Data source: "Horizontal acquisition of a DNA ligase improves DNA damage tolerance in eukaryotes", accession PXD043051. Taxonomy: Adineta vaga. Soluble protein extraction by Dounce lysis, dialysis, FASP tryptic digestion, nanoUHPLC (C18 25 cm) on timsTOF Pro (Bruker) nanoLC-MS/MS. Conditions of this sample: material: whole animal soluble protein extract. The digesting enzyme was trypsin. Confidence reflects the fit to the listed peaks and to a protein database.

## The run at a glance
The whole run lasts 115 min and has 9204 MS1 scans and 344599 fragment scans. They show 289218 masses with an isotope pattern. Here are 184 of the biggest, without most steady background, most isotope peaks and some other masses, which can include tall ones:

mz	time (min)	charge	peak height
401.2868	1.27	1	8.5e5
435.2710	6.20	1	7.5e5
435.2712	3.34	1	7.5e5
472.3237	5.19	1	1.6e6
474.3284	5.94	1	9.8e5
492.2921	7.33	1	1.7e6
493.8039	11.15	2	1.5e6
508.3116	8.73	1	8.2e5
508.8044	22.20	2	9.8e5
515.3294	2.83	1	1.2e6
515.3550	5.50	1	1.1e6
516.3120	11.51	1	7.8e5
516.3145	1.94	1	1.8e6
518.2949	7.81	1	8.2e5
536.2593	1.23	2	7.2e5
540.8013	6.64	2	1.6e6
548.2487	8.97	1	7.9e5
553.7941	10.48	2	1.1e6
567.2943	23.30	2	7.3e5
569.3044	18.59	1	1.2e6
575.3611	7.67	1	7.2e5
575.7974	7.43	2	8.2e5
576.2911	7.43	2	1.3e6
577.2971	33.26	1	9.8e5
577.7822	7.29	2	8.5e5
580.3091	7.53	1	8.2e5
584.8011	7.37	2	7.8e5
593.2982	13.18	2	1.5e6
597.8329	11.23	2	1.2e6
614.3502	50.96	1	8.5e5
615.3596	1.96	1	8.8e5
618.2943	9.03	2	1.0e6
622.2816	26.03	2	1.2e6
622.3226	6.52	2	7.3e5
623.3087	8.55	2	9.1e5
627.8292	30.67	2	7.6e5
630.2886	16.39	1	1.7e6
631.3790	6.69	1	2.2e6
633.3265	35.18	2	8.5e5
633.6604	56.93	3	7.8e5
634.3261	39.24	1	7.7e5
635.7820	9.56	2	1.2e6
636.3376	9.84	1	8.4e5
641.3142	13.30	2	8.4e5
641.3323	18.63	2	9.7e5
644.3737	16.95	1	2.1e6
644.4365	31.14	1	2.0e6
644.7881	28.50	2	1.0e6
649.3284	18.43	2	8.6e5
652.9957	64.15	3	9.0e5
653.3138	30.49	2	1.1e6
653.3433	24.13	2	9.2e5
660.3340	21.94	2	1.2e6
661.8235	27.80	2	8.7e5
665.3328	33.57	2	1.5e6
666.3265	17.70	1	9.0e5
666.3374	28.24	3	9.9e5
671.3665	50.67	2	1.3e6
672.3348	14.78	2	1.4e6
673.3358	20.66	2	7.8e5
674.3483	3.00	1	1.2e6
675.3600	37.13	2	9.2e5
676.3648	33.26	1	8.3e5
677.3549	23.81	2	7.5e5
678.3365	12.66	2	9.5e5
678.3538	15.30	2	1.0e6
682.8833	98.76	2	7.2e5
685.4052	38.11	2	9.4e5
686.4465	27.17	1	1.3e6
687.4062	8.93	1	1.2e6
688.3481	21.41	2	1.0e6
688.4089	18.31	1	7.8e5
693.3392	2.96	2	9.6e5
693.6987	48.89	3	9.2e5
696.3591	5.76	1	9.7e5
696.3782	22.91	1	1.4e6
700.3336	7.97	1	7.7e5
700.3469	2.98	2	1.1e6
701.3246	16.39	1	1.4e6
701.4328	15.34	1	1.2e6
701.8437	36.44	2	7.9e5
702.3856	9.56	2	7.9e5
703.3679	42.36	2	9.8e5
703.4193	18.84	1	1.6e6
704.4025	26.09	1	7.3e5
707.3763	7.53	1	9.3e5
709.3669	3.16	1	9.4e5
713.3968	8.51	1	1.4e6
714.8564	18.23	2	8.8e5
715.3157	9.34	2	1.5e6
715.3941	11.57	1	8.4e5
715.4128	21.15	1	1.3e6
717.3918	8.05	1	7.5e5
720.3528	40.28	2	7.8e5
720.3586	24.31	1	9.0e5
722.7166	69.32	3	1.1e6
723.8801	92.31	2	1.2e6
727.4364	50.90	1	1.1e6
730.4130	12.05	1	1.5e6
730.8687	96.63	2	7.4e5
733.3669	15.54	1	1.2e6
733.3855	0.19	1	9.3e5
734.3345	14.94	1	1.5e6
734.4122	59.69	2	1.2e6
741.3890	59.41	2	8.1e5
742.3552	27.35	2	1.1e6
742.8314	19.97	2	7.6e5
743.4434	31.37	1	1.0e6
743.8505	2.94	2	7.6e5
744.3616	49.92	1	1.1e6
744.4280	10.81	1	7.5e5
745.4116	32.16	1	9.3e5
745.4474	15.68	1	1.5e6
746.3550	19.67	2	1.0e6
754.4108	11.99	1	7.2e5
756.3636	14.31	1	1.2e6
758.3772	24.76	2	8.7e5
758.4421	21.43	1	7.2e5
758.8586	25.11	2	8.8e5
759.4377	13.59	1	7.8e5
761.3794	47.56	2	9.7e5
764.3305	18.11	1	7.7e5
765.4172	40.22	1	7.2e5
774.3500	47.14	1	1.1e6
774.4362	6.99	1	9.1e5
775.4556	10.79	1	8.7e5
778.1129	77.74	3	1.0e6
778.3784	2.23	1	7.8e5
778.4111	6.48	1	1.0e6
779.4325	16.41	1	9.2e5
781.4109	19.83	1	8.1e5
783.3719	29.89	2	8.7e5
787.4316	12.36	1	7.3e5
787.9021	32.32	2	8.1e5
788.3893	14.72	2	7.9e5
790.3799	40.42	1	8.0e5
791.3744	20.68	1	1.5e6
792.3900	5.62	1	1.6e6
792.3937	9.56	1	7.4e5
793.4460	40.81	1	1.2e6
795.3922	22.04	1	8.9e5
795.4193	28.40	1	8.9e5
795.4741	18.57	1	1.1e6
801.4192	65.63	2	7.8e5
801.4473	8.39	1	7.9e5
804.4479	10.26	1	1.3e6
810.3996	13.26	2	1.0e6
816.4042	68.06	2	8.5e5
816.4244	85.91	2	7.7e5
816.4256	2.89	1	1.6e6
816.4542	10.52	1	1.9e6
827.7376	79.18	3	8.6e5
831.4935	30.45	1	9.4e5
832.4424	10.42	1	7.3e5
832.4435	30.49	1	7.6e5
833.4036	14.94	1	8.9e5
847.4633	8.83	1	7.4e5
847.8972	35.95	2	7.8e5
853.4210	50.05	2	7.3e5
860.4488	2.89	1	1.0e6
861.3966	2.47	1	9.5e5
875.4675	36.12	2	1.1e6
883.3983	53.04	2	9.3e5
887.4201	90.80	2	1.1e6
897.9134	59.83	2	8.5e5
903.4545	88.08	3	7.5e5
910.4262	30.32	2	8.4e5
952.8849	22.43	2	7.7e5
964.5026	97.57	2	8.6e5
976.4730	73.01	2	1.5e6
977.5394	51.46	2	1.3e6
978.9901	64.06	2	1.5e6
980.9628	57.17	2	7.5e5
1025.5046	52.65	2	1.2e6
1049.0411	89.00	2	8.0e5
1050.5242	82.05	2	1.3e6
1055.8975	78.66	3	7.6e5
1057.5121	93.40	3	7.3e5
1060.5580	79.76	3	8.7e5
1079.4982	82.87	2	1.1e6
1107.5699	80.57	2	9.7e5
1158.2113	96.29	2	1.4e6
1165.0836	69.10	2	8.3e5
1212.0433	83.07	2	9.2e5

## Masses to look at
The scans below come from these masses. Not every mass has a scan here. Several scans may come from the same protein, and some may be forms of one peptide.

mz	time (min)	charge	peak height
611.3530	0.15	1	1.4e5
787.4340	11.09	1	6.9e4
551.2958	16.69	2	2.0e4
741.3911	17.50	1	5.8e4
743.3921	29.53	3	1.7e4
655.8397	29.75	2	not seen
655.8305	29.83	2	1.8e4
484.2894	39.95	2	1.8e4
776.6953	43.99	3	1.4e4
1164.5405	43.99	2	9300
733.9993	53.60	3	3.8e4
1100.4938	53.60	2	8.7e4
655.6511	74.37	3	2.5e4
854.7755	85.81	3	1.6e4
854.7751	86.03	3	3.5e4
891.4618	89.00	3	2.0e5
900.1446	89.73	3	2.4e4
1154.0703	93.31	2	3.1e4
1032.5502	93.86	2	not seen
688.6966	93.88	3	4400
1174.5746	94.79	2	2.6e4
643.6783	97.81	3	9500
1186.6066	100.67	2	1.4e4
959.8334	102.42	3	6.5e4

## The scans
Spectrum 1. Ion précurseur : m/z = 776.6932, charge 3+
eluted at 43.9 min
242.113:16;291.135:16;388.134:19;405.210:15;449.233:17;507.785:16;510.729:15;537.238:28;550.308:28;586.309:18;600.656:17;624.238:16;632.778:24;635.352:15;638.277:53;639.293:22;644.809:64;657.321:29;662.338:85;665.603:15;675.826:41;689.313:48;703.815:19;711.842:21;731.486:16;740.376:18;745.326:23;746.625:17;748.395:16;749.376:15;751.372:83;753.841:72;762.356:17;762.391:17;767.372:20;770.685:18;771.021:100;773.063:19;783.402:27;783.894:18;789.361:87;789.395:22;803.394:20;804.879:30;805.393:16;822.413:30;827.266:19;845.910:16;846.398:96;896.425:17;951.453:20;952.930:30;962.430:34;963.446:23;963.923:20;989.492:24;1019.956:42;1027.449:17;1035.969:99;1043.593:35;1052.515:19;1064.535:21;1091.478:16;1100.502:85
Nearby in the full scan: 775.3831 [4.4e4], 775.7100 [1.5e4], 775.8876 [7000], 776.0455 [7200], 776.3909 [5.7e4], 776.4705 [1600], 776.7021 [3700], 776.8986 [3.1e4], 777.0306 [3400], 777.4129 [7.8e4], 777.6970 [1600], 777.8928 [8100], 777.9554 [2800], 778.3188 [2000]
Matches:
1) KEFSNDREEELEAITMDSGK - 99%
Source protein: Nucleolar protein 56 (EDS130_LOCUS5960, A0A813UGU8, Adineta ricciae)
Peak labels:
537.24,y5
638.28,y6
751.37,y7
822.41,y8
951.45,y9
1064.54,y10
962.43,y17^2
1035.97,y18^2
1100.50,y19^2
405.21,b3
632.78,b10^2
689.31,b11^2
753.84,b12^2
789.36,b13^2
845.91,b14^2
896.43,b15^2
1091.48,b19^2
1027.45,y18-17^2
745.33,b12-17^2
952.93,b16-18^2
770.69,precursor-18^3
771.02,precursor-17^3
388.13,int EEE

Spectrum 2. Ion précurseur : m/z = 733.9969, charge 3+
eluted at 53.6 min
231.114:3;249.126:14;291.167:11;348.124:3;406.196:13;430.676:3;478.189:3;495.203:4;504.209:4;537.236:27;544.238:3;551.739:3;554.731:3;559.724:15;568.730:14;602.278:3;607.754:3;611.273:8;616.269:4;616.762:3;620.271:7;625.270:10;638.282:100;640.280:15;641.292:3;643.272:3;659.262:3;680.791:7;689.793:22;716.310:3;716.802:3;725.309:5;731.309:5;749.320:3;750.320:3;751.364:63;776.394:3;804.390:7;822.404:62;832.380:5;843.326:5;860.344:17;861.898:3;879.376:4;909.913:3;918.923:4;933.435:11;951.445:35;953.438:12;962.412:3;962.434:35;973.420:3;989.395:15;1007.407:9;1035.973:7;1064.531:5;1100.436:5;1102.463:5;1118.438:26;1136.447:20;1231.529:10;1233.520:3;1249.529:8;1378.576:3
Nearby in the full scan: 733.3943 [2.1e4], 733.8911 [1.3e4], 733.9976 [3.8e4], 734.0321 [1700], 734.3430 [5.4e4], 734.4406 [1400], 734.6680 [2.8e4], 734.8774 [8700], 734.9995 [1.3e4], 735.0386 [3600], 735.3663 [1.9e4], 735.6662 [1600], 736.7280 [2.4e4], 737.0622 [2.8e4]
Against scan 1, this peptide measures about 128.09 Da lighter. The peaks in common include scan 1's y5, y6, y7, y8, y9, y10, y17^2 and y18^2. Moved by the same mass, divided by the ion's charge: that scan's b10^2 to 568.73 (b9^2 here), b11^2 to 625.27 (b10^2 here), b12^2 to 689.79 (b11^2 here), b13^2 to 725.31 (b12^2 here), b15^2 to 832.38 (b14^2 here).
Matches:
1) EFSNDREEELEAITMDSGK - 99%
Source protein: Nucleolar protein 56 (EDS130_LOCUS5960, A0A813UGU8, Adineta ricciae)
Peak labels:
291.17,y3
406.20,y4
537.24,y5
638.28,y6
751.36,y7
822.40,y8
951.45,y9
1064.53,y10
804.39,y14^2
861.90,y15^2
918.92,y16^2
962.43,y17^2
1035.97,y18^2
478.19,b4
749.32,b6
1007.41,b8
504.21,b8^2
1136.45,b9
568.73,b9^2
1249.53,b10
625.27,b10^2
1378.58,b11
689.79,b11^2
725.31,b12^2
832.38,b14^2
620.27,y6-18
933.44,y9-18
909.91,y16-18^2
953.44,y17-18^2
731.31,b6-18
860.34,b7-18
430.68,b7-18^2
989.40,b8-18
495.20,b8-18^2
1118.44,b9-18
559.72,b9-18^2
1231.53,b10-18
616.27,b10-18^2
616.76,b10-17^2
680.79,b11-18^2
716.31,b12-18^2
716.80,b12-17^2
249.13,a2
348.12,int TMD
544.24,int REEE

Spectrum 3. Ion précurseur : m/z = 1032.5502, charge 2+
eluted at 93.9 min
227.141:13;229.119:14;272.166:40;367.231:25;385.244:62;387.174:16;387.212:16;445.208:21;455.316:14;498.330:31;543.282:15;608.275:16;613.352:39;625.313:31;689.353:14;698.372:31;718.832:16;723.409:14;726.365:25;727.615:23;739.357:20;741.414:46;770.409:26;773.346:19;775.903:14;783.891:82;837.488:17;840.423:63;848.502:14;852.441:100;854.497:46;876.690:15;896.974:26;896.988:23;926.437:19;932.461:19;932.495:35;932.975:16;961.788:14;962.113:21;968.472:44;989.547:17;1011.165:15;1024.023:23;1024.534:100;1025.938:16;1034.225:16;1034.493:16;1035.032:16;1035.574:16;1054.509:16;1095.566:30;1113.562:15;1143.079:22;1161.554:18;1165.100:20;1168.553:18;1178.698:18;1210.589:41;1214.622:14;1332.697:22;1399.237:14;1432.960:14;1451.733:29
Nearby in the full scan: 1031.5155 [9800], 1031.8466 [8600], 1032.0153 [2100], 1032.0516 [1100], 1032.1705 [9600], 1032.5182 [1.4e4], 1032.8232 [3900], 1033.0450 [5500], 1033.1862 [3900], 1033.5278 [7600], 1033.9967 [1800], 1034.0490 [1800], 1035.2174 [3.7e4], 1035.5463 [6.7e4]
Matches:
1) SIALLDQLDKDINTFAMR - 99%
Source protein: Nucleolar protein 56 (EDS130_LOCUS5960, A0A813UGU8, Adineta ricciae)
Peak labels:
625.31,y5
739.36,y6
852.44,y7
1095.57,y9
1210.59,y10
1451.73,y12
726.37,y12^2
783.89,y13^2
840.42,y14^2
896.97,y15^2
932.50,y16^2
272.17,b3
385.24,b4
498.33,b5
613.35,b6
741.41,b7
854.50,b8
367.23,b4-18
723.41,b7-18
1024.02,precursor-17^2
229.12,int LD

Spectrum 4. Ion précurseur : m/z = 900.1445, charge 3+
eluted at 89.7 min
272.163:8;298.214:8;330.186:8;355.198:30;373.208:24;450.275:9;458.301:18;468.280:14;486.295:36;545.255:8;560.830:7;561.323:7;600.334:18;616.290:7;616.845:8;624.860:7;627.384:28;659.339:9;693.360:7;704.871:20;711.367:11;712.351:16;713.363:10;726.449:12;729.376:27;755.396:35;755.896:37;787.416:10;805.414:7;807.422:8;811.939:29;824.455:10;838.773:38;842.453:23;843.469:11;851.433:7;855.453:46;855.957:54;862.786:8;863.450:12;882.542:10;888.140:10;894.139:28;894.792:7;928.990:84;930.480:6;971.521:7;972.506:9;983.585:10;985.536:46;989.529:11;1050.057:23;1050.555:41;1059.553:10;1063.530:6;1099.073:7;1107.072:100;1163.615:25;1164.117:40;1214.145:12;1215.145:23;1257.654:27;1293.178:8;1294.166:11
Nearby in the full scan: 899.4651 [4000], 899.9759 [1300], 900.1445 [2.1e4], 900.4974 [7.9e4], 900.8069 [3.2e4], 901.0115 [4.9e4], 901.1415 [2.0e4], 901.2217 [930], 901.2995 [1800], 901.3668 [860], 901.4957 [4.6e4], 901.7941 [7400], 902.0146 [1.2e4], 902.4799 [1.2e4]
Matches: no peptide assigned

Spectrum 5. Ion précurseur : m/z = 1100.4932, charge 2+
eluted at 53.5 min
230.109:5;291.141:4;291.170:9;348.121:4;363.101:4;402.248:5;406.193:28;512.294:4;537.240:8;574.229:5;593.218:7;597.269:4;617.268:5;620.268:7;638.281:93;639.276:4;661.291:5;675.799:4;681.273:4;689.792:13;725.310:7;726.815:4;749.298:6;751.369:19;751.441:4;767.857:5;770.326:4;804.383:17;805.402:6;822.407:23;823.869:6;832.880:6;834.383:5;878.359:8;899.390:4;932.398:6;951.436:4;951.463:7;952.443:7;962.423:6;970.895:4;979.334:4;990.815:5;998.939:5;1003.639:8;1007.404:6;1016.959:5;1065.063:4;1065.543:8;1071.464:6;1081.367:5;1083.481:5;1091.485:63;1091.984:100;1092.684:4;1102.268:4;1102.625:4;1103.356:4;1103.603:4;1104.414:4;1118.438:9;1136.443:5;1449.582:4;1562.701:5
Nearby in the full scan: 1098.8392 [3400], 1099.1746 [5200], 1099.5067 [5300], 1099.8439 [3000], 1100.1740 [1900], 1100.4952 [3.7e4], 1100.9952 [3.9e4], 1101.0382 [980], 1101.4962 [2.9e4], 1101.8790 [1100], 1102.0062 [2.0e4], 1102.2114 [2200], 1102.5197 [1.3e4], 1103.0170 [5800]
The same neutral mass as scan 2, at another charge and at about the same time. Recurring here: that scan's y4, y5, y6, y7, y8, y9, y14^2 and y17^2.
Matches:
1) EFSNDREEELEAITMDSGK - 99%
Source protein: Nucleolar protein 56 (EDS130_LOCUS5960, A0A813UGU8, Adineta ricciae)
Peak labels:
291.17,y3
406.19,y4
537.24,y5
638.28,y6
751.37,y7
822.41,y8
951.44,y9
804.38,y14^2
962.42,y17^2
593.22,b5
878.36,b7
1007.40,b8
1136.44,b9
689.79,b11^2
725.31,b12^2
1562.70,b13
998.94,b17^2
620.27,y6-18
1118.44,b9-18
681.27,b11-17^2
823.87,b14-17^2
1091.49,precursor-18^2
1091.98,precursor-17^2
348.12,int TMD

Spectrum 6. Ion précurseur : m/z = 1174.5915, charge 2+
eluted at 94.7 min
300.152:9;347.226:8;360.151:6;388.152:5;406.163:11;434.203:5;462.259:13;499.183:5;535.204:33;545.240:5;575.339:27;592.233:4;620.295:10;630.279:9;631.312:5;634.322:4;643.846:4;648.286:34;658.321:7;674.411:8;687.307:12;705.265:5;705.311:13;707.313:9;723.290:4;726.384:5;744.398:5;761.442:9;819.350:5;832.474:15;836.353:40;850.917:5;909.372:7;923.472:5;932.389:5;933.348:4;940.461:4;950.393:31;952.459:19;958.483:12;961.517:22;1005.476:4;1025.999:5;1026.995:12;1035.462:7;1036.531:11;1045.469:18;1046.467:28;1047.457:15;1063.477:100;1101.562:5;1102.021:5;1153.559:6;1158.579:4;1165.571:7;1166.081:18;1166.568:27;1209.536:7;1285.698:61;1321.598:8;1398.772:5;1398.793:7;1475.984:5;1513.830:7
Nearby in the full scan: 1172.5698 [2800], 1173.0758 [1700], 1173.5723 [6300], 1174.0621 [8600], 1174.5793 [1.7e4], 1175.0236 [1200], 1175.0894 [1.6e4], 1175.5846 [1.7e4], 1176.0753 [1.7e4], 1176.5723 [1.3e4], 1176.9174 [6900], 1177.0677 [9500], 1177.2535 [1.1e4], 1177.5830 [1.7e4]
Matches: no reliable match

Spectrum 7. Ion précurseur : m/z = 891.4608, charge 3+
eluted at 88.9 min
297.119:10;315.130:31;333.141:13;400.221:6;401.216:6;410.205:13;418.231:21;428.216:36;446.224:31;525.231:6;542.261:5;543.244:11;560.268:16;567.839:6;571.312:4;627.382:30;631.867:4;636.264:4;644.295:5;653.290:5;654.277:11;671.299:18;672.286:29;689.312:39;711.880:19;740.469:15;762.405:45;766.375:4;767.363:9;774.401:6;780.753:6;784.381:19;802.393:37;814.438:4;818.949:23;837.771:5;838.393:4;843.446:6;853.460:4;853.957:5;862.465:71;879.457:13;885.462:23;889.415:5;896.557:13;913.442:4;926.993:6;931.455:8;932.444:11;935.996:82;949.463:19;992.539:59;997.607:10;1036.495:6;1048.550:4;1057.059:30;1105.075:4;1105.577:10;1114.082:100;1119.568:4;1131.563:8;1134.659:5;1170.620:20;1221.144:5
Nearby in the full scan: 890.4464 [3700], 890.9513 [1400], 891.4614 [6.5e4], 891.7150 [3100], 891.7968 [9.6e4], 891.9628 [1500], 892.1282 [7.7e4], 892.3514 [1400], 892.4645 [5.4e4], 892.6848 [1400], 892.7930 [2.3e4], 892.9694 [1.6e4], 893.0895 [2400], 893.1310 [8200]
Matches:
1) SGSTINELFSITC(cam)QHTGVVPE(me)LLR - 35%
Source protein: a variant or close relative of Nucleolar protein 56 (EDS130_LOCUS5960, A0A813UGU8, Adineta ricciae), if the peptide is right
Peak labels:
740.47,y6
896.56,y8
997.61,y9
1134.66,y10
567.84,y10^2
631.87,y11^2
711.88,y12^2
762.41,y13^2
818.95,y14^2
862.47,y15^2
936.00,y16^2
992.54,y17^2
1057.06,y18^2
1114.08,y19^2
1170.62,y20^2
1221.14,y21^2
814.44,y21^3
843.45,y22^3
333.14,b4
446.22,b5
560.27,b6
689.31,b7
802.39,b8
949.46,b9
1036.50,b10
838.39,b15^2
853.46,y15-18^2
853.96,y15-17^2
926.99,y16-18^2
1048.55,y18-17^2
1105.08,y19-18^2
1105.58,y19-17^2
315.13,b4-18
428.22,b5-18
542.26,b6-18
543.24,b6-17
671.30,b7-18
672.29,b7-17
784.38,b8-18
931.46,b9-18
932.44,b9-17
1131.56,b11-18
418.23,a5
774.40,a8
885.46,precursor-18^3

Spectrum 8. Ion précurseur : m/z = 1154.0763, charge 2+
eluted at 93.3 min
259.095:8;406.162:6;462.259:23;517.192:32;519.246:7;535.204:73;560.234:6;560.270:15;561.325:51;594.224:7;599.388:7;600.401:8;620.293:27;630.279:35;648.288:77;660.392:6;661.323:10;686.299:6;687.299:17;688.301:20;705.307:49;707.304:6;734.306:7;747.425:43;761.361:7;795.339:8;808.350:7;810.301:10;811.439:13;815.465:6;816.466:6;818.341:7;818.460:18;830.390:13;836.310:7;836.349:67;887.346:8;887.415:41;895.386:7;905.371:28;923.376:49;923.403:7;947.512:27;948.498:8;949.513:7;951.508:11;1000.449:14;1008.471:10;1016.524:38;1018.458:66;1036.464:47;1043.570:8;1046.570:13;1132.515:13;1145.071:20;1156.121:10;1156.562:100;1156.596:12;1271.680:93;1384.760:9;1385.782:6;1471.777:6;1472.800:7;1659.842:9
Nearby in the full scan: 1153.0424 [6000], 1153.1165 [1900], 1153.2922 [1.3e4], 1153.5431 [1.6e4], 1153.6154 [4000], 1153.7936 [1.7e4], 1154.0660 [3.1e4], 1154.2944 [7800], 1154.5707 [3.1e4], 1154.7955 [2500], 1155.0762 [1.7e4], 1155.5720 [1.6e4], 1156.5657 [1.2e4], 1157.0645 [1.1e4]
Matches:
1) EFEEIGMSLPQVEASVVDLSK - 99%
Source protein: Nucleolar protein 56 (EDS130_LOCUS5960, A0A813UGU8, Adineta ricciae)
Peak labels:
462.26,y4
561.33,y5
660.39,y6
747.43,y7
818.46,y8
947.51,y9
1046.57,y10
1271.68,y12
1384.76,y13
1659.84,y16
951.51,y18^2
406.16,b3
535.20,b4
648.29,b5
705.31,b6
836.35,b7
923.38,b8
1036.46,b9
517.19,b4-18
630.28,b5-18
687.30,b6-18
818.34,b7-18
905.37,b8-18
1018.46,b9-18
620.29,a5
808.35,a7
895.39,a8
1008.47,a9
1145.07,precursor-18^2
519.25,int FEEI

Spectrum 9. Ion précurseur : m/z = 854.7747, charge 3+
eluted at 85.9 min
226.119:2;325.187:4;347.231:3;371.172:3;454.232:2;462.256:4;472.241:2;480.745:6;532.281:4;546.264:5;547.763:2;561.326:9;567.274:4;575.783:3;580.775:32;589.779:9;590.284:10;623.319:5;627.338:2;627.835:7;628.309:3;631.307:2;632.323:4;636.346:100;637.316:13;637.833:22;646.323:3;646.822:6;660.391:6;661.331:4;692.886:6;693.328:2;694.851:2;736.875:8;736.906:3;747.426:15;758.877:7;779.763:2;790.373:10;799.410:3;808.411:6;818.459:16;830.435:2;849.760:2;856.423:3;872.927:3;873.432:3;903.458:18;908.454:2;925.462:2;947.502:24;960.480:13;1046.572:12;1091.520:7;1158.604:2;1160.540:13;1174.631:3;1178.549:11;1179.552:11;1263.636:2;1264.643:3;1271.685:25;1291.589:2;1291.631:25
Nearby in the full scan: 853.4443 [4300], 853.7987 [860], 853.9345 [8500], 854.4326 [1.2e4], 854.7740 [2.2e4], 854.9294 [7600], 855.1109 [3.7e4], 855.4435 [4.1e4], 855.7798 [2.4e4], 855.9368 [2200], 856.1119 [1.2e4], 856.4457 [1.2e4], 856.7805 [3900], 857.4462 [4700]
Relative to scan 8, the neutral mass is about 255.16 Da heavier. Recurring here: scan 8's y4, y5, y6, y7, y8, y9, y10 and y12. Moved by the same mass: that scan's b3 to 661.33 (b5 here), b4 to 790.37 (b6 here), b5 to 903.46 (b7 here), b6 to 960.48 (b8 here), b7 to 1091.52 (b9 here).
Matches:
1) VREFEEIGMSLPQVEASVVDLSK - 99%
Source protein: Nucleolar protein 56 (EDS130_LOCUS5960, A0A813UGU8, Adineta ricciae)
Peak labels:
347.23,y3
462.26,y4
561.33,y5
660.39,y6
747.43,y7
818.46,y8
947.50,y9
1046.57,y10
1174.63,y11
1271.69,y12
636.35,y12^2
692.89,y13^2
830.44,y16^2
661.33,b5
790.37,b6
903.46,b7
960.48,b8
480.75,b8^2
1091.52,b9
546.26,b9^2
1178.55,b10
589.78,b10^2
1291.63,b11
646.32,b11^2
694.85,b12^2
758.88,b13^2
808.41,b14^2
872.93,b15^2
908.45,b16^2
627.34,y12-18^2
627.84,y12-17^2
1160.54,b10-18
580.78,b10-18^2
637.32,b11-18^2
799.41,b14-18^2
1263.64,a11
226.12,int PQ
325.19,int PQV
454.23,int PQVE
590.28,b10^2 isotope
873.43,b15^2 isotope
1179.55,b10 isotope
1264.64,a11 isotope

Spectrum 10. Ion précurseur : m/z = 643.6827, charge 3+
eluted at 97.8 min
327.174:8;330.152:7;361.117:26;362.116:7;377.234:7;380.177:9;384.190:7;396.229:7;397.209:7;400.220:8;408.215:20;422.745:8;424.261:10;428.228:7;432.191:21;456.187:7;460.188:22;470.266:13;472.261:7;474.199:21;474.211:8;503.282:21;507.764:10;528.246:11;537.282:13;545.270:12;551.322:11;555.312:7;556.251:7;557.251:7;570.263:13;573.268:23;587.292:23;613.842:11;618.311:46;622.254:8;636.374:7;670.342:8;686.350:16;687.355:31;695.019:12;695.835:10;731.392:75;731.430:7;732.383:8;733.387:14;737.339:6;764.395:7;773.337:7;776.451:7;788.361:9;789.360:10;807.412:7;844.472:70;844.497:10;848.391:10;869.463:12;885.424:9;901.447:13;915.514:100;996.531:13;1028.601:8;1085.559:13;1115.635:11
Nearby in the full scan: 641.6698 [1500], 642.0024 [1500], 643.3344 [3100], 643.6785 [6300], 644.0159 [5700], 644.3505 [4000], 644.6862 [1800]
Matches:
1) VDNMIIQSIALLDQLDK - 99%
Source protein: Nucleolar protein 56 (EDS130_LOCUS5960, A0A813UGU8, Adineta ricciae)
Peak labels:
503.28,y4
618.31,y5
731.39,y6
844.47,y7
422.75,y7^2
915.51,y8
1028.60,y9
1115.64,y10
460.19,b4
573.27,b5
686.35,b6
901.45,b8
1085.56,b10
613.84,y11-17^2
556.25,b5-17
996.53,b9-18
432.19,a4
361.12,int DNM
400.22,int QSIA
472.26,int NMII
474.20,int DNMI

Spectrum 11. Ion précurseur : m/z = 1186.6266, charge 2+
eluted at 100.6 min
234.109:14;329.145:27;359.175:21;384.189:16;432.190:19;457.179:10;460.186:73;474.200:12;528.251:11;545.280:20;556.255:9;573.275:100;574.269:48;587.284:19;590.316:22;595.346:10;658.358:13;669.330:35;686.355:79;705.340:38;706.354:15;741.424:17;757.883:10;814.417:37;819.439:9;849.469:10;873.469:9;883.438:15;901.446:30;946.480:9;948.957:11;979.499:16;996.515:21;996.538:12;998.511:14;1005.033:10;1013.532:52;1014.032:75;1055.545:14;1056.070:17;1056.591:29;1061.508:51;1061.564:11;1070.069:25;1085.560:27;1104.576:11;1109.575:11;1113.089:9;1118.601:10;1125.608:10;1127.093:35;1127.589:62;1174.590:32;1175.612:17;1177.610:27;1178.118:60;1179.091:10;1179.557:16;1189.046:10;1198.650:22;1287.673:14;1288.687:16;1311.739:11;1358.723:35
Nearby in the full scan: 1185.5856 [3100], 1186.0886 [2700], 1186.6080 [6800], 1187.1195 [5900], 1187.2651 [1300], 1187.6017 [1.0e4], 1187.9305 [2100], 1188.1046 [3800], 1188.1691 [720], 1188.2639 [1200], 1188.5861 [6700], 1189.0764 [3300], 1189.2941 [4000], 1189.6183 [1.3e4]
Against scan 10, the neutral mass is about 443.21 Da heavier. Recurring here: that scan's b4, b5, b6, b8 and b10. Shifted by that mass: that scan's y4 to 946.48 (y8 here), y5 to 1061.51 (y9 here), y6 to 1174.59 (y10 here), y7 to 1287.67 (y11 here), y8 to 1358.72 (y12 here).
Matches:
1) VDNMIIQSIALLDQLDKDINT - 99%
Source protein: Nucleolar protein 56 (EDS130_LOCUS5960, A0A813UGU8, Adineta ricciae)
Peak labels:
234.11,y2
590.32,y5
705.34,y6
946.48,y8
1061.51,y9
1174.59,y10
1287.67,y11
1358.72,y12
329.15,b3
460.19,b4
573.28,b5
686.36,b6
814.42,b7
901.45,b8
1085.56,b10
1198.65,b11
1311.74,b12
1013.53,b18^2
1070.07,b19^2
1127.09,b20^2
1014.03,y18-17^2
669.33,b6-17
883.44,b8-18
996.52,b9-18
1005.03,b18-17^2
1061.56,b19-17^2
432.19,a4
658.36,a6
1177.61,precursor-18^2
1178.12,precursor-17^2
359.18,int NMI
474.20,int DNMI
1127.59,b20^2 isotope
1288.69,y11 isotope

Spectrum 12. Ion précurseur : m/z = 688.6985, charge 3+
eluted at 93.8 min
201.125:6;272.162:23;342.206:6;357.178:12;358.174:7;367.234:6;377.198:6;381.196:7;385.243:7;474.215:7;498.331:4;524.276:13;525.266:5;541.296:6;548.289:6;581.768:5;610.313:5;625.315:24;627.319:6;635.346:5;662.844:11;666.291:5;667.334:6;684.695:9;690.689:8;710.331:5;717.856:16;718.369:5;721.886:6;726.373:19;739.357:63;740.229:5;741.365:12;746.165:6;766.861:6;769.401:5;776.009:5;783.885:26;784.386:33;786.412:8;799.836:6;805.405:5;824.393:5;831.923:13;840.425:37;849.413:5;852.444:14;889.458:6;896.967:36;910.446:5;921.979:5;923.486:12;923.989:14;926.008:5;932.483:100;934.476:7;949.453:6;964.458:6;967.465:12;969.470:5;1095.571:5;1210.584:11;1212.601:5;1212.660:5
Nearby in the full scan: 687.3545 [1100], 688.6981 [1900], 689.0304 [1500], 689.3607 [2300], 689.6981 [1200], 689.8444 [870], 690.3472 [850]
The same neutral mass as scan 3, in a different charge state and at about the same time. Shared peaks include that scan's y7, y9, y10, y12^2, y13^2, y14^2, y15^2 and y16^2.
Matches:
1) SIALLDQLDKDINTFAMR - 99%
Source protein: Nucleolar protein 56 (EDS130_LOCUS5960, A0A813UGU8, Adineta ricciae)
Peak labels:
377.20,y3
625.32,y5
739.36,y6
852.44,y7
967.47,y8
1095.57,y9
548.29,y9^2
1210.58,y10
726.37,y12^2
783.89,y13^2
840.43,y14^2
896.97,y15^2
932.48,y16^2
201.13,b2
272.16,b3
385.24,b4
498.33,b5
1212.66,b11
949.45,y8-18
717.86,y12-17^2
831.92,y14-17^2
923.49,y16-18^2
923.99,y16-17^2
367.23,b4-18
342.21,int LLD
357.18,int LDQ
784.39,y13^2 isotope

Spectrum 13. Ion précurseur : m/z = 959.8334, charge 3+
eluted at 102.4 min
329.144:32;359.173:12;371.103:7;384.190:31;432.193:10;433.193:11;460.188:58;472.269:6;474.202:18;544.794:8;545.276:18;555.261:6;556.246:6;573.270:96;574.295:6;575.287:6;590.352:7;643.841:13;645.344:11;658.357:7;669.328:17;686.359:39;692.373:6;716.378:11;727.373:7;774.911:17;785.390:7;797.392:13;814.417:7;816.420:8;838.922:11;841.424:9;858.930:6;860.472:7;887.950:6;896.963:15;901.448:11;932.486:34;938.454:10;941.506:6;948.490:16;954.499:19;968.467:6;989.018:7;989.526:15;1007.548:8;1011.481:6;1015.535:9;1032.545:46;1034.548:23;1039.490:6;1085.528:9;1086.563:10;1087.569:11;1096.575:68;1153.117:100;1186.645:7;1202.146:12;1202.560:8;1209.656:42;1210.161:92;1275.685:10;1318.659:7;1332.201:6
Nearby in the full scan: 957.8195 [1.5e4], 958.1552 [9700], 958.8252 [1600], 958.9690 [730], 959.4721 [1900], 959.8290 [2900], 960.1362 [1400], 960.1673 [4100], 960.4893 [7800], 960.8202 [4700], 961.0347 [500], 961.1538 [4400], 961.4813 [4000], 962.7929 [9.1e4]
Relative to scan 11, this peptide measures about 505.24 Da heavier. The peaks in common include scan 11's b3, b4, b5, b6, b7 and b8.
Matches:
1) VDNMIIQSIALLDQLDKDINTFAMR - 90%
Source protein: Nucleolar protein 56 (EDS130_LOCUS5960, A0A813UGU8, Adineta ricciae)
Peak labels:
896.96,y15^2
932.49,y16^2
989.02,y17^2
1032.55,y18^2
1096.58,y19^2
1153.12,y20^2
1209.66,y21^2
1332.20,y23^2
329.14,b3
460.19,b4
573.27,b5
686.36,b6
814.42,b7
901.45,b8
887.95,y15-18^2
1087.57,y19-18^2
555.26,b5-18
556.25,b5-17
669.33,b6-17
797.39,b7-17
432.19,a4
545.28,a5
658.36,a6
359.17,int NMI
474.20,int DNMI
989.53,y17^2 isotope
1210.16,y21^2 isotope

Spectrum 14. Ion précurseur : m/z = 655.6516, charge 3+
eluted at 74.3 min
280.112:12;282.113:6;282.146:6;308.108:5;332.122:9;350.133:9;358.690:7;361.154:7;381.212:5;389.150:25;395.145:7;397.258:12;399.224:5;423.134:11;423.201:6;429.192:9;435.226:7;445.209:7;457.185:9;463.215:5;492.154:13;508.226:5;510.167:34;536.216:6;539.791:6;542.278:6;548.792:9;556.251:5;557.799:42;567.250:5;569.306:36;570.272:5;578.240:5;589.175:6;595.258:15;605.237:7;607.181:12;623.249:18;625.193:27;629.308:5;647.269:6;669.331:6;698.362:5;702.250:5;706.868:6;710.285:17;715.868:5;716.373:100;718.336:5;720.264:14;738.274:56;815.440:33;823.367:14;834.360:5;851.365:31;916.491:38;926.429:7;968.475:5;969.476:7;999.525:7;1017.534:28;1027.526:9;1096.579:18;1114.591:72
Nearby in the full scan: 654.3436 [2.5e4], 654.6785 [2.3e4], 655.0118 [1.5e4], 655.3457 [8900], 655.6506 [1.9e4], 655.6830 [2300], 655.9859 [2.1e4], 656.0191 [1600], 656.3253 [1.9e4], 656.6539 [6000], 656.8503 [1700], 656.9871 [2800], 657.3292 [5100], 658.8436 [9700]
Matches: unassigned

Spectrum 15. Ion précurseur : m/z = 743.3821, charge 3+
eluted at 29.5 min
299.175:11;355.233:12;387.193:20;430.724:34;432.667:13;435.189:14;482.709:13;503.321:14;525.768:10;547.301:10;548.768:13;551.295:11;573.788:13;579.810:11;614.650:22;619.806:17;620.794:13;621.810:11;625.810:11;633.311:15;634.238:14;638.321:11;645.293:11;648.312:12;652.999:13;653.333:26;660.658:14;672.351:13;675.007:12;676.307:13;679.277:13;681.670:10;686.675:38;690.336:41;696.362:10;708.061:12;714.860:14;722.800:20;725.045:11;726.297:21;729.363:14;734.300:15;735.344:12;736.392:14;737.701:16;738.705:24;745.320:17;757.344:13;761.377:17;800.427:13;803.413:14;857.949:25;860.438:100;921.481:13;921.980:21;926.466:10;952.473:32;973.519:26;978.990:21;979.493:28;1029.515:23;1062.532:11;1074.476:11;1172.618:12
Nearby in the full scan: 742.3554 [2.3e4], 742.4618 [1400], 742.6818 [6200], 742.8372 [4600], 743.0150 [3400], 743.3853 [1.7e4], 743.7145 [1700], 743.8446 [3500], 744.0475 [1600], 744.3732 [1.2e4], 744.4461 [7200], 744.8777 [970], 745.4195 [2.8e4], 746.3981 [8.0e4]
Matches:
1) GLTDQNQNK(cam)AQLGLGHAYSR - 75%
Source protein: Nucleolar protein 56 (EDS130_LOCUS5960, A0A813UGU8, Adineta ricciae), if the peptide is right
Peak labels:
633.31,y5
690.34,y6
803.41,y7
860.44,y8
430.72,y8^2
973.52,y9
551.30,y10^2
1172.62,y11
736.39,y13^2
800.43,y14^2
921.48,y16^2
978.99,y17^2
653.00,y17^3
1029.52,y18^2
686.68,y18^3
387.19,b4
757.34,b7
761.38,b14-17^2
857.95,b16-18^2
737.70,precursor-17^3
653.33,y17^3 isotope
921.98,y16^2 isotope
979.49,y17^2 isotope

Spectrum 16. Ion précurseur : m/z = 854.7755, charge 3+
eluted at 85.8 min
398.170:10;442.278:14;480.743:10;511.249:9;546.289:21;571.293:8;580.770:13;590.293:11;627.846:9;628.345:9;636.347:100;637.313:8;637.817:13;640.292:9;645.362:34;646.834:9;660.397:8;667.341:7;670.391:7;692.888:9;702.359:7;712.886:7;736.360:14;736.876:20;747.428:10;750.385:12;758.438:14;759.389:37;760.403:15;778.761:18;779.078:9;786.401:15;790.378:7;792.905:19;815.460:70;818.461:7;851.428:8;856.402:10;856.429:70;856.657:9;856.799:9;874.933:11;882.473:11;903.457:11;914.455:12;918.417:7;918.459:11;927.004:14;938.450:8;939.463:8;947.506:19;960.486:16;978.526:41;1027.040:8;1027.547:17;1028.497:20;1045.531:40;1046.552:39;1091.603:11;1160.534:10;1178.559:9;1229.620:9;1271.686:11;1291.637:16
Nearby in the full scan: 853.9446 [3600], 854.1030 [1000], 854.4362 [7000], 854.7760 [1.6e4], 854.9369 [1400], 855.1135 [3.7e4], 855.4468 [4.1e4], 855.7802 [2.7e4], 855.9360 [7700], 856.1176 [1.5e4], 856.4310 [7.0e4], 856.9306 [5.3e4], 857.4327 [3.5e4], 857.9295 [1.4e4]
The same precursor as scan 9 and at about the same time. Shared peaks include scan 9's b11, y6, y7, y8, y9, y12, y12^2 and y13^2.
Matches:
1) VREFEEIGMSLPQVEASVVDLSK - 90%
Source protein: Nucleolar protein 56 (EDS130_LOCUS5960, A0A813UGU8, Adineta ricciae)
Peak labels:
660.40,y6
747.43,y7
818.46,y8
947.51,y9
1271.69,y12
636.35,y12^2
692.89,y13^2
790.38,b6
903.46,b7
960.49,b8
480.74,b8^2
1178.56,b10
1291.64,b11
1160.53,b10-18
580.77,b10-18^2
637.31,b11-18^2

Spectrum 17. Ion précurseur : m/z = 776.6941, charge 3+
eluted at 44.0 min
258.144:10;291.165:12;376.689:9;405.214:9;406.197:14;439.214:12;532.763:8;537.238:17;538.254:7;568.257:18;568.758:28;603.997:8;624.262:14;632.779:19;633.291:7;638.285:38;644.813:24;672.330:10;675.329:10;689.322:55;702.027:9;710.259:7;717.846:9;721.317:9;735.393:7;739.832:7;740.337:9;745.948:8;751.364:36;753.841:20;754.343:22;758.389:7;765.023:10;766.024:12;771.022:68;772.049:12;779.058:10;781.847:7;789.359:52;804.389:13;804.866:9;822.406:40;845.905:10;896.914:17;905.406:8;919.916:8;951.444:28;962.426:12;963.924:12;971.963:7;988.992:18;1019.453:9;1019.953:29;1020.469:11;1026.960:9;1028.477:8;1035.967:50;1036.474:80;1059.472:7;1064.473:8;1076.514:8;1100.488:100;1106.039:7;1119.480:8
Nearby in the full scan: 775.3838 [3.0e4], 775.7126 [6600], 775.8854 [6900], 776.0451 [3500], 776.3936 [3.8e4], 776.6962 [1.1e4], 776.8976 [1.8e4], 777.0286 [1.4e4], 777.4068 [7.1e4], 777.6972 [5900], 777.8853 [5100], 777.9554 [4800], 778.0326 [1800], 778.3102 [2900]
The same precursor as scan 1 and at about the same time. The peaks in common include scan 1's y5, y6, y7, y8, y9, y17^2, y18^2 and y19^2.
Matches:
1) KEFSNDREEELEAITMDSGK - 99%
Source protein: Nucleolar protein 56 (EDS130_LOCUS5960, A0A813UGU8, Adineta ricciae)
Peak labels:
291.17,y3
406.20,y4
537.24,y5
638.29,y6
751.36,y7
822.41,y8
951.44,y9
532.76,y10^2
804.39,y14^2
962.43,y17^2
1035.97,y18^2
1100.49,y19^2
258.14,b2
405.21,b3
721.32,b6
439.21,b7^2
568.26,b9^2
632.78,b10^2
689.32,b11^2
753.84,b12^2
789.36,b13^2
845.91,b14^2
1019.45,b17^2
1026.96,y18-18^2
624.26,b10-17^2
771.02,precursor-17^3
754.34,b12^2 isotope
1036.47,y18^2 isotope

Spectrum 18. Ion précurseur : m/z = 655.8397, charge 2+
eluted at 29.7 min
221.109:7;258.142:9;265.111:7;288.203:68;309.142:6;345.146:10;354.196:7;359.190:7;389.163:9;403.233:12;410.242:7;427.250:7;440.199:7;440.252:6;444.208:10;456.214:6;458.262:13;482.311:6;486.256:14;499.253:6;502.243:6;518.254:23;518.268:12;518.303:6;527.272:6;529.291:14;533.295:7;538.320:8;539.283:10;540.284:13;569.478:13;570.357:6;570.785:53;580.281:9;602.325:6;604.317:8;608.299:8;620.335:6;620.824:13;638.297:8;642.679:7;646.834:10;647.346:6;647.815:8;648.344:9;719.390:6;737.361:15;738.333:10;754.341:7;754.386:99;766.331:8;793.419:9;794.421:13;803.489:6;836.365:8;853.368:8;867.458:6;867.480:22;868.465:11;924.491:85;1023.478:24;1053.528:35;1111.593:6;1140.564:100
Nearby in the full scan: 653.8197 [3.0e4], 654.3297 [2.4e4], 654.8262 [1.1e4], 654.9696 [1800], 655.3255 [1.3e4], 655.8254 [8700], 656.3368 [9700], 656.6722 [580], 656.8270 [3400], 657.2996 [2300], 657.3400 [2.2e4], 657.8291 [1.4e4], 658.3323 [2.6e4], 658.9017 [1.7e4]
Matches:
1) AVSEGLVHDDLR - 99%
Source protein: Nucleolar protein 56 (EDS130_LOCUS5960, A0A813UGU8, Adineta ricciae)
Peak labels:
288.20,y2
403.23,y3
518.25,y4
754.39,y6
867.46,y7
924.49,y8
1053.53,y9
527.27,y9^2
1140.56,y10
570.79,y10^2
258.14,b3
444.21,b5
793.42,b8
1023.48,b10
638.30,y5-17
737.36,y6-17
518.27,y9-18^2
539.28,b6-18
646.83,precursor-18^2

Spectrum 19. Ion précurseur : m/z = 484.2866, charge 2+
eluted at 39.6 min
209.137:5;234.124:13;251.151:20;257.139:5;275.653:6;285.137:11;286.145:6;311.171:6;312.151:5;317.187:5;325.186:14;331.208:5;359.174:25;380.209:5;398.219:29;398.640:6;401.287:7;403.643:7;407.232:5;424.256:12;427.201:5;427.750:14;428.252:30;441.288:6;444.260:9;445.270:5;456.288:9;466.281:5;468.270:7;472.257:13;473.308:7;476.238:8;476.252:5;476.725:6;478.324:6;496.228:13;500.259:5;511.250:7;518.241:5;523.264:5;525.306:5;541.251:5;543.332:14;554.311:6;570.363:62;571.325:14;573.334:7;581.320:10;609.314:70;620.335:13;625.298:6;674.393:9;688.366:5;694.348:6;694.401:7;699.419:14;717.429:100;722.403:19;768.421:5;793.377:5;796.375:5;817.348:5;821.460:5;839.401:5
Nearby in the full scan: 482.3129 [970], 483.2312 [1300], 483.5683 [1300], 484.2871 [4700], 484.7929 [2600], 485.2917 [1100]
Matches:
1) LHFPNLVK - 90%
Source protein: Nucleolar protein 56 (EDS130_LOCUS5960, A0A813UGU8, Adineta ricciae)
Peak labels:
473.31,y4
570.36,y5
717.43,y6
427.75,y7^2
251.15,b2
398.22,b3
609.31,b5
722.40,b6
821.46,b7
380.21,b3-18
581.32,a5
694.40,a6
257.14,int HF-28
285.14,int HF
325.19,int PNL
359.17,int FPN
424.26,int PNLV
472.26,int FPNL
496.23,int HFPN

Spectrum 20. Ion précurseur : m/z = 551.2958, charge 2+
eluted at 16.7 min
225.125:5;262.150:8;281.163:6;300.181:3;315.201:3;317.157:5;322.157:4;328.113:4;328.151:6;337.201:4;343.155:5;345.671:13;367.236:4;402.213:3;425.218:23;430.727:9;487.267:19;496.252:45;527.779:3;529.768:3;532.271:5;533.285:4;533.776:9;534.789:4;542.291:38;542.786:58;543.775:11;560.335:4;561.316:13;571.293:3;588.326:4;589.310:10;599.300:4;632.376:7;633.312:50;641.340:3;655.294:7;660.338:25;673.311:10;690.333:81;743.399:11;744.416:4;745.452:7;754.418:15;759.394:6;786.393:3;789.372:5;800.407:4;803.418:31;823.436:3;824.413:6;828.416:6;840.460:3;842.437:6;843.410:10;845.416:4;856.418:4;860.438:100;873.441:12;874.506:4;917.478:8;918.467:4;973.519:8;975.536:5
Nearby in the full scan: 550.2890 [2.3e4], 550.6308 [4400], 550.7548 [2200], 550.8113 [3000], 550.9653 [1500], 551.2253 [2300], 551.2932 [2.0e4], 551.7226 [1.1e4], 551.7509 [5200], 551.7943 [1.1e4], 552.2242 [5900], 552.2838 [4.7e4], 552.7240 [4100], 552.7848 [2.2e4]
Matches:
1) QLGLGHAYSR - 99%
Source protein: Nucleolar protein 56 (EDS130_LOCUS5960, A0A813UGU8, Adineta ricciae)
Peak labels:
262.15,y2
425.22,y3
496.25,y4
633.31,y5
317.16,y5^2
690.33,y6
345.67,y6^2
803.42,y7
402.21,y7^2
860.44,y8
430.73,y8^2
973.52,y9
487.27,y9^2
673.31,y6-17
786.39,y7-17
842.44,y8-18
843.41,y8-17
225.13,b2-17
281.16,b3-18
588.33,b6-18
589.31,b6-17
660.34,b7-17
542.29,precursor-18^2
542.79,precursor-17^2

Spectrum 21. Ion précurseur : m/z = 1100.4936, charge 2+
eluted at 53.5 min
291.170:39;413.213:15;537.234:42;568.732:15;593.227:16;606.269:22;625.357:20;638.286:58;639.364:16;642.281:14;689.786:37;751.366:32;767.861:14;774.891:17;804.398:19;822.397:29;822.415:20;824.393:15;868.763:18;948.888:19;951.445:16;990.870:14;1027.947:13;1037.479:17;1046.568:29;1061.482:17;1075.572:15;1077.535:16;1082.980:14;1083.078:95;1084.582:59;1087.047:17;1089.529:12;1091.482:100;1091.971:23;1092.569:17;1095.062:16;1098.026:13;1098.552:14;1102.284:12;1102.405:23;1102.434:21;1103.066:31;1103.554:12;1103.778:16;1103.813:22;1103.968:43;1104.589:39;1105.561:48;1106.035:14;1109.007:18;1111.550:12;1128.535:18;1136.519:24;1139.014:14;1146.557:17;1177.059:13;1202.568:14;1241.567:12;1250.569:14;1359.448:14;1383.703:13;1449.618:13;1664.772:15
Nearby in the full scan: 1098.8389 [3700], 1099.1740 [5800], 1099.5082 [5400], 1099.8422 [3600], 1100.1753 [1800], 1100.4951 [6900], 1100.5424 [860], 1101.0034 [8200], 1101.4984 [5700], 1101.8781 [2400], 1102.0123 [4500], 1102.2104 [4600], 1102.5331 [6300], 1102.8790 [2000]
Same precursor as scan 5 and at about the same time. Shared peaks include scan 5's b11^2, y3, y5, y6, y7, y8, y9 and y14^2.
Matches:
1) EFSNDREEELEAITMDSGK - 90%
Source protein: Nucleolar protein 56 (EDS130_LOCUS5960, A0A813UGU8, Adineta ricciae)
Peak labels:
291.17,y3
537.23,y5
638.29,y6
751.37,y7
822.40,y8
951.45,y9
804.40,y14^2
593.23,b5
568.73,b9^2
689.79,b11^2
1449.62,b12
1091.48,precursor-18^2
1091.97,precursor-17^2

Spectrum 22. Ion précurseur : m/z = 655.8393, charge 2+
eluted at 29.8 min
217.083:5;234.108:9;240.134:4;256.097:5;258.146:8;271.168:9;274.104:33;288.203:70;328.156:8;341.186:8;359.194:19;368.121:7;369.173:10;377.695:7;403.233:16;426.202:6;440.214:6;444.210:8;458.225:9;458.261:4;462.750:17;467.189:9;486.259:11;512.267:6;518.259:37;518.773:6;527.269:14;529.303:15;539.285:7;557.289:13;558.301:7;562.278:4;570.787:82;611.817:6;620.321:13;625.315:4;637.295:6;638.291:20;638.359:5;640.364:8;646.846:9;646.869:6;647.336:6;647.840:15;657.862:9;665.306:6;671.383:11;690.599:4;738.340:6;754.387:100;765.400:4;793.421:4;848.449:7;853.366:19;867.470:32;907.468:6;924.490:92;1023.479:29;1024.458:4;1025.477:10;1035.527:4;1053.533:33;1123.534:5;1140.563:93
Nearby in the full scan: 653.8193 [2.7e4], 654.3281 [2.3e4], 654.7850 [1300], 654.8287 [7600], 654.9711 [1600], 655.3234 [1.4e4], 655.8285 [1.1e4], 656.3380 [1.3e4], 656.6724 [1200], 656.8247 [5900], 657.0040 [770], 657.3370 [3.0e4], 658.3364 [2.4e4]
The same precursor as scan 18 and at about the same time. Recurring here: scan 18's y4, y6, y7, y8, y9, y9^2, y10 and y10^2.
Matches:
1) AVSEGLVHDDLR - 99%
Source protein: Nucleolar protein 56 (EDS130_LOCUS5960, A0A813UGU8, Adineta ricciae)
Peak labels:
288.20,y2
403.23,y3
518.26,y4
754.39,y6
377.70,y6^2
867.47,y7
924.49,y8
462.75,y8^2
1053.53,y9
527.27,y9^2
1140.56,y10
570.79,y10^2
620.32,y11^2
258.15,b3
444.21,b5
557.29,b6
793.42,b8
1023.48,b10
638.29,y5-17
907.47,y8-17
1035.53,y9-18
1123.53,y10-17
562.28,y10-17^2
240.13,b3-18
426.20,b5-18
539.29,b6-18
529.30,a6
217.08,int SE
274.10,int SEG
368.12,int HDD
467.19,int VHDD

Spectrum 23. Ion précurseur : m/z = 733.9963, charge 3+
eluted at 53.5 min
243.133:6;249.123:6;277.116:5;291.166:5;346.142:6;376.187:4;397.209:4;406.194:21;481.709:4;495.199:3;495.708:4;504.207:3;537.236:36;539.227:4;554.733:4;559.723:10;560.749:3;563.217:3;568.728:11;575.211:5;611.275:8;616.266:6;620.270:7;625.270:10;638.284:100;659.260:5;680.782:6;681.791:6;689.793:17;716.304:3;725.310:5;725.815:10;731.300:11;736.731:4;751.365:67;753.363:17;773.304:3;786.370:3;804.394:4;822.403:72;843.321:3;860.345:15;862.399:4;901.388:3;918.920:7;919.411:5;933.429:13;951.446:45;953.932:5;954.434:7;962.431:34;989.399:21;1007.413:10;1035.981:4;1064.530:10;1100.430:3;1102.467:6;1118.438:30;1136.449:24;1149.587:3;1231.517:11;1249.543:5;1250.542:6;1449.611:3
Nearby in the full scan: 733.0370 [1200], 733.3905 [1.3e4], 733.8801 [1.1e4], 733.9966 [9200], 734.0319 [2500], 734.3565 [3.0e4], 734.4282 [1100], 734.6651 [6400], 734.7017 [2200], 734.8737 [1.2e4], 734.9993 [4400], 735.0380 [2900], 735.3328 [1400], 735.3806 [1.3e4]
The same precursor as scan 2 and at about the same time. The peaks in common include scan 2's y5, y6, y7, y8, y9, y10, y16^2 and y17^2.
Matches:
1) EFSNDREEELEAITMDSGK - 99%
Source protein: Nucleolar protein 56 (EDS130_LOCUS5960, A0A813UGU8, Adineta ricciae)
Peak labels:
291.17,y3
406.19,y4
537.24,y5
638.28,y6
751.37,y7
376.19,y7^2
822.40,y8
951.45,y9
1064.53,y10
918.92,y16^2
962.43,y17^2
277.12,b2
1007.41,b8
504.21,b8^2
1136.45,b9
568.73,b9^2
1249.54,b10
625.27,b10^2
689.79,b11^2
1449.61,b12
725.31,b12^2
620.27,y6-18
933.43,y9-18
346.14,b3-18
575.21,b5-18
989.40,b8-18
495.20,b8-18^2
1118.44,b9-18
559.72,b9-18^2
1231.52,b10-18
616.27,b10-18^2
680.78,b11-18^2
716.30,b12-18^2
249.12,a2
243.13,int EL
1250.54,b10 isotope

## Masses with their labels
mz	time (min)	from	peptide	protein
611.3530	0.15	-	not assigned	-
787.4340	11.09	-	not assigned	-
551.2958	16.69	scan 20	QLGLGHAYSR	Nucleolar protein 56 (A0A813UGU8)
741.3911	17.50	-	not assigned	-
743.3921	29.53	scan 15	GLTDQNQNK(cam)AQLGLGHAYSR (uncertain)	Nucleolar protein 56 (A0A813UGU8), if the peptide is right
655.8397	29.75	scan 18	AVSEGLVHDDLR	Nucleolar protein 56 (A0A813UGU8)
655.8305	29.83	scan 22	AVSEGLVHDDLR	Nucleolar protein 56 (A0A813UGU8)
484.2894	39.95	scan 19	LHFPNLVK	Nucleolar protein 56 (A0A813UGU8)
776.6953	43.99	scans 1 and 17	KEFSNDREEELEAITMDSGK	Nucleolar protein 56 (A0A813UGU8)
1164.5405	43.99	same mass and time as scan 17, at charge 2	KEFSNDREEELEAITMDSGK	Nucleolar protein 56 (A0A813UGU8)
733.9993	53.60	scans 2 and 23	EFSNDREEELEAITMDSGK	Nucleolar protein 56 (A0A813UGU8)
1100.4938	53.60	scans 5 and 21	EFSNDREEELEAITMDSGK	Nucleolar protein 56 (A0A813UGU8)
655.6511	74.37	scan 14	not assigned	-
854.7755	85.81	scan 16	VREFEEIGMSLPQVEASVVDLSK	Nucleolar protein 56 (A0A813UGU8)
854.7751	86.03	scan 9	VREFEEIGMSLPQVEASVVDLSK	Nucleolar protein 56 (A0A813UGU8)
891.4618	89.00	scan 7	SGSTINELFSITC(cam)QHTGVVPE(me)LLR (only a guess)	a variant or close relative of Nucleolar protein 56 (A0A813UGU8), if the peptide is right
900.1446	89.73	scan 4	not assigned	-
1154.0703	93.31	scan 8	EFEEIGMSLPQVEASVVDLSK	Nucleolar protein 56 (A0A813UGU8)
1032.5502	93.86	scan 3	SIALLDQLDKDINTFAMR	Nucleolar protein 56 (A0A813UGU8)
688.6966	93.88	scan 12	SIALLDQLDKDINTFAMR	Nucleolar protein 56 (A0A813UGU8)
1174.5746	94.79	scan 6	not assigned	-
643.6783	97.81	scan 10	VDNMIIQSIALLDQLDK	Nucleolar protein 56 (A0A813UGU8)
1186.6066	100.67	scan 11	VDNMIIQSIALLDQLDKDINT	Nucleolar protein 56 (A0A813UGU8)
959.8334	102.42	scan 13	VDNMIIQSIALLDQLDKDINTFAMR	Nucleolar protein 56 (A0A813UGU8)

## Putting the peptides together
- Scans 1, 2, 3, 5, 8, 9, 10, 11, 12, 13, 16, 17, 18, 19, 20, 21, 22 and 23: 11 peptides of Nucleolar protein 56 (EDS130_LOCUS5960, A0A813UGU8, Adineta ricciae). These scans cover residues 19-41, 66-77, 129-136, 147-156, 166-190 and 223-242 of its 477 residues. Scans 7 and 15 may belong here too.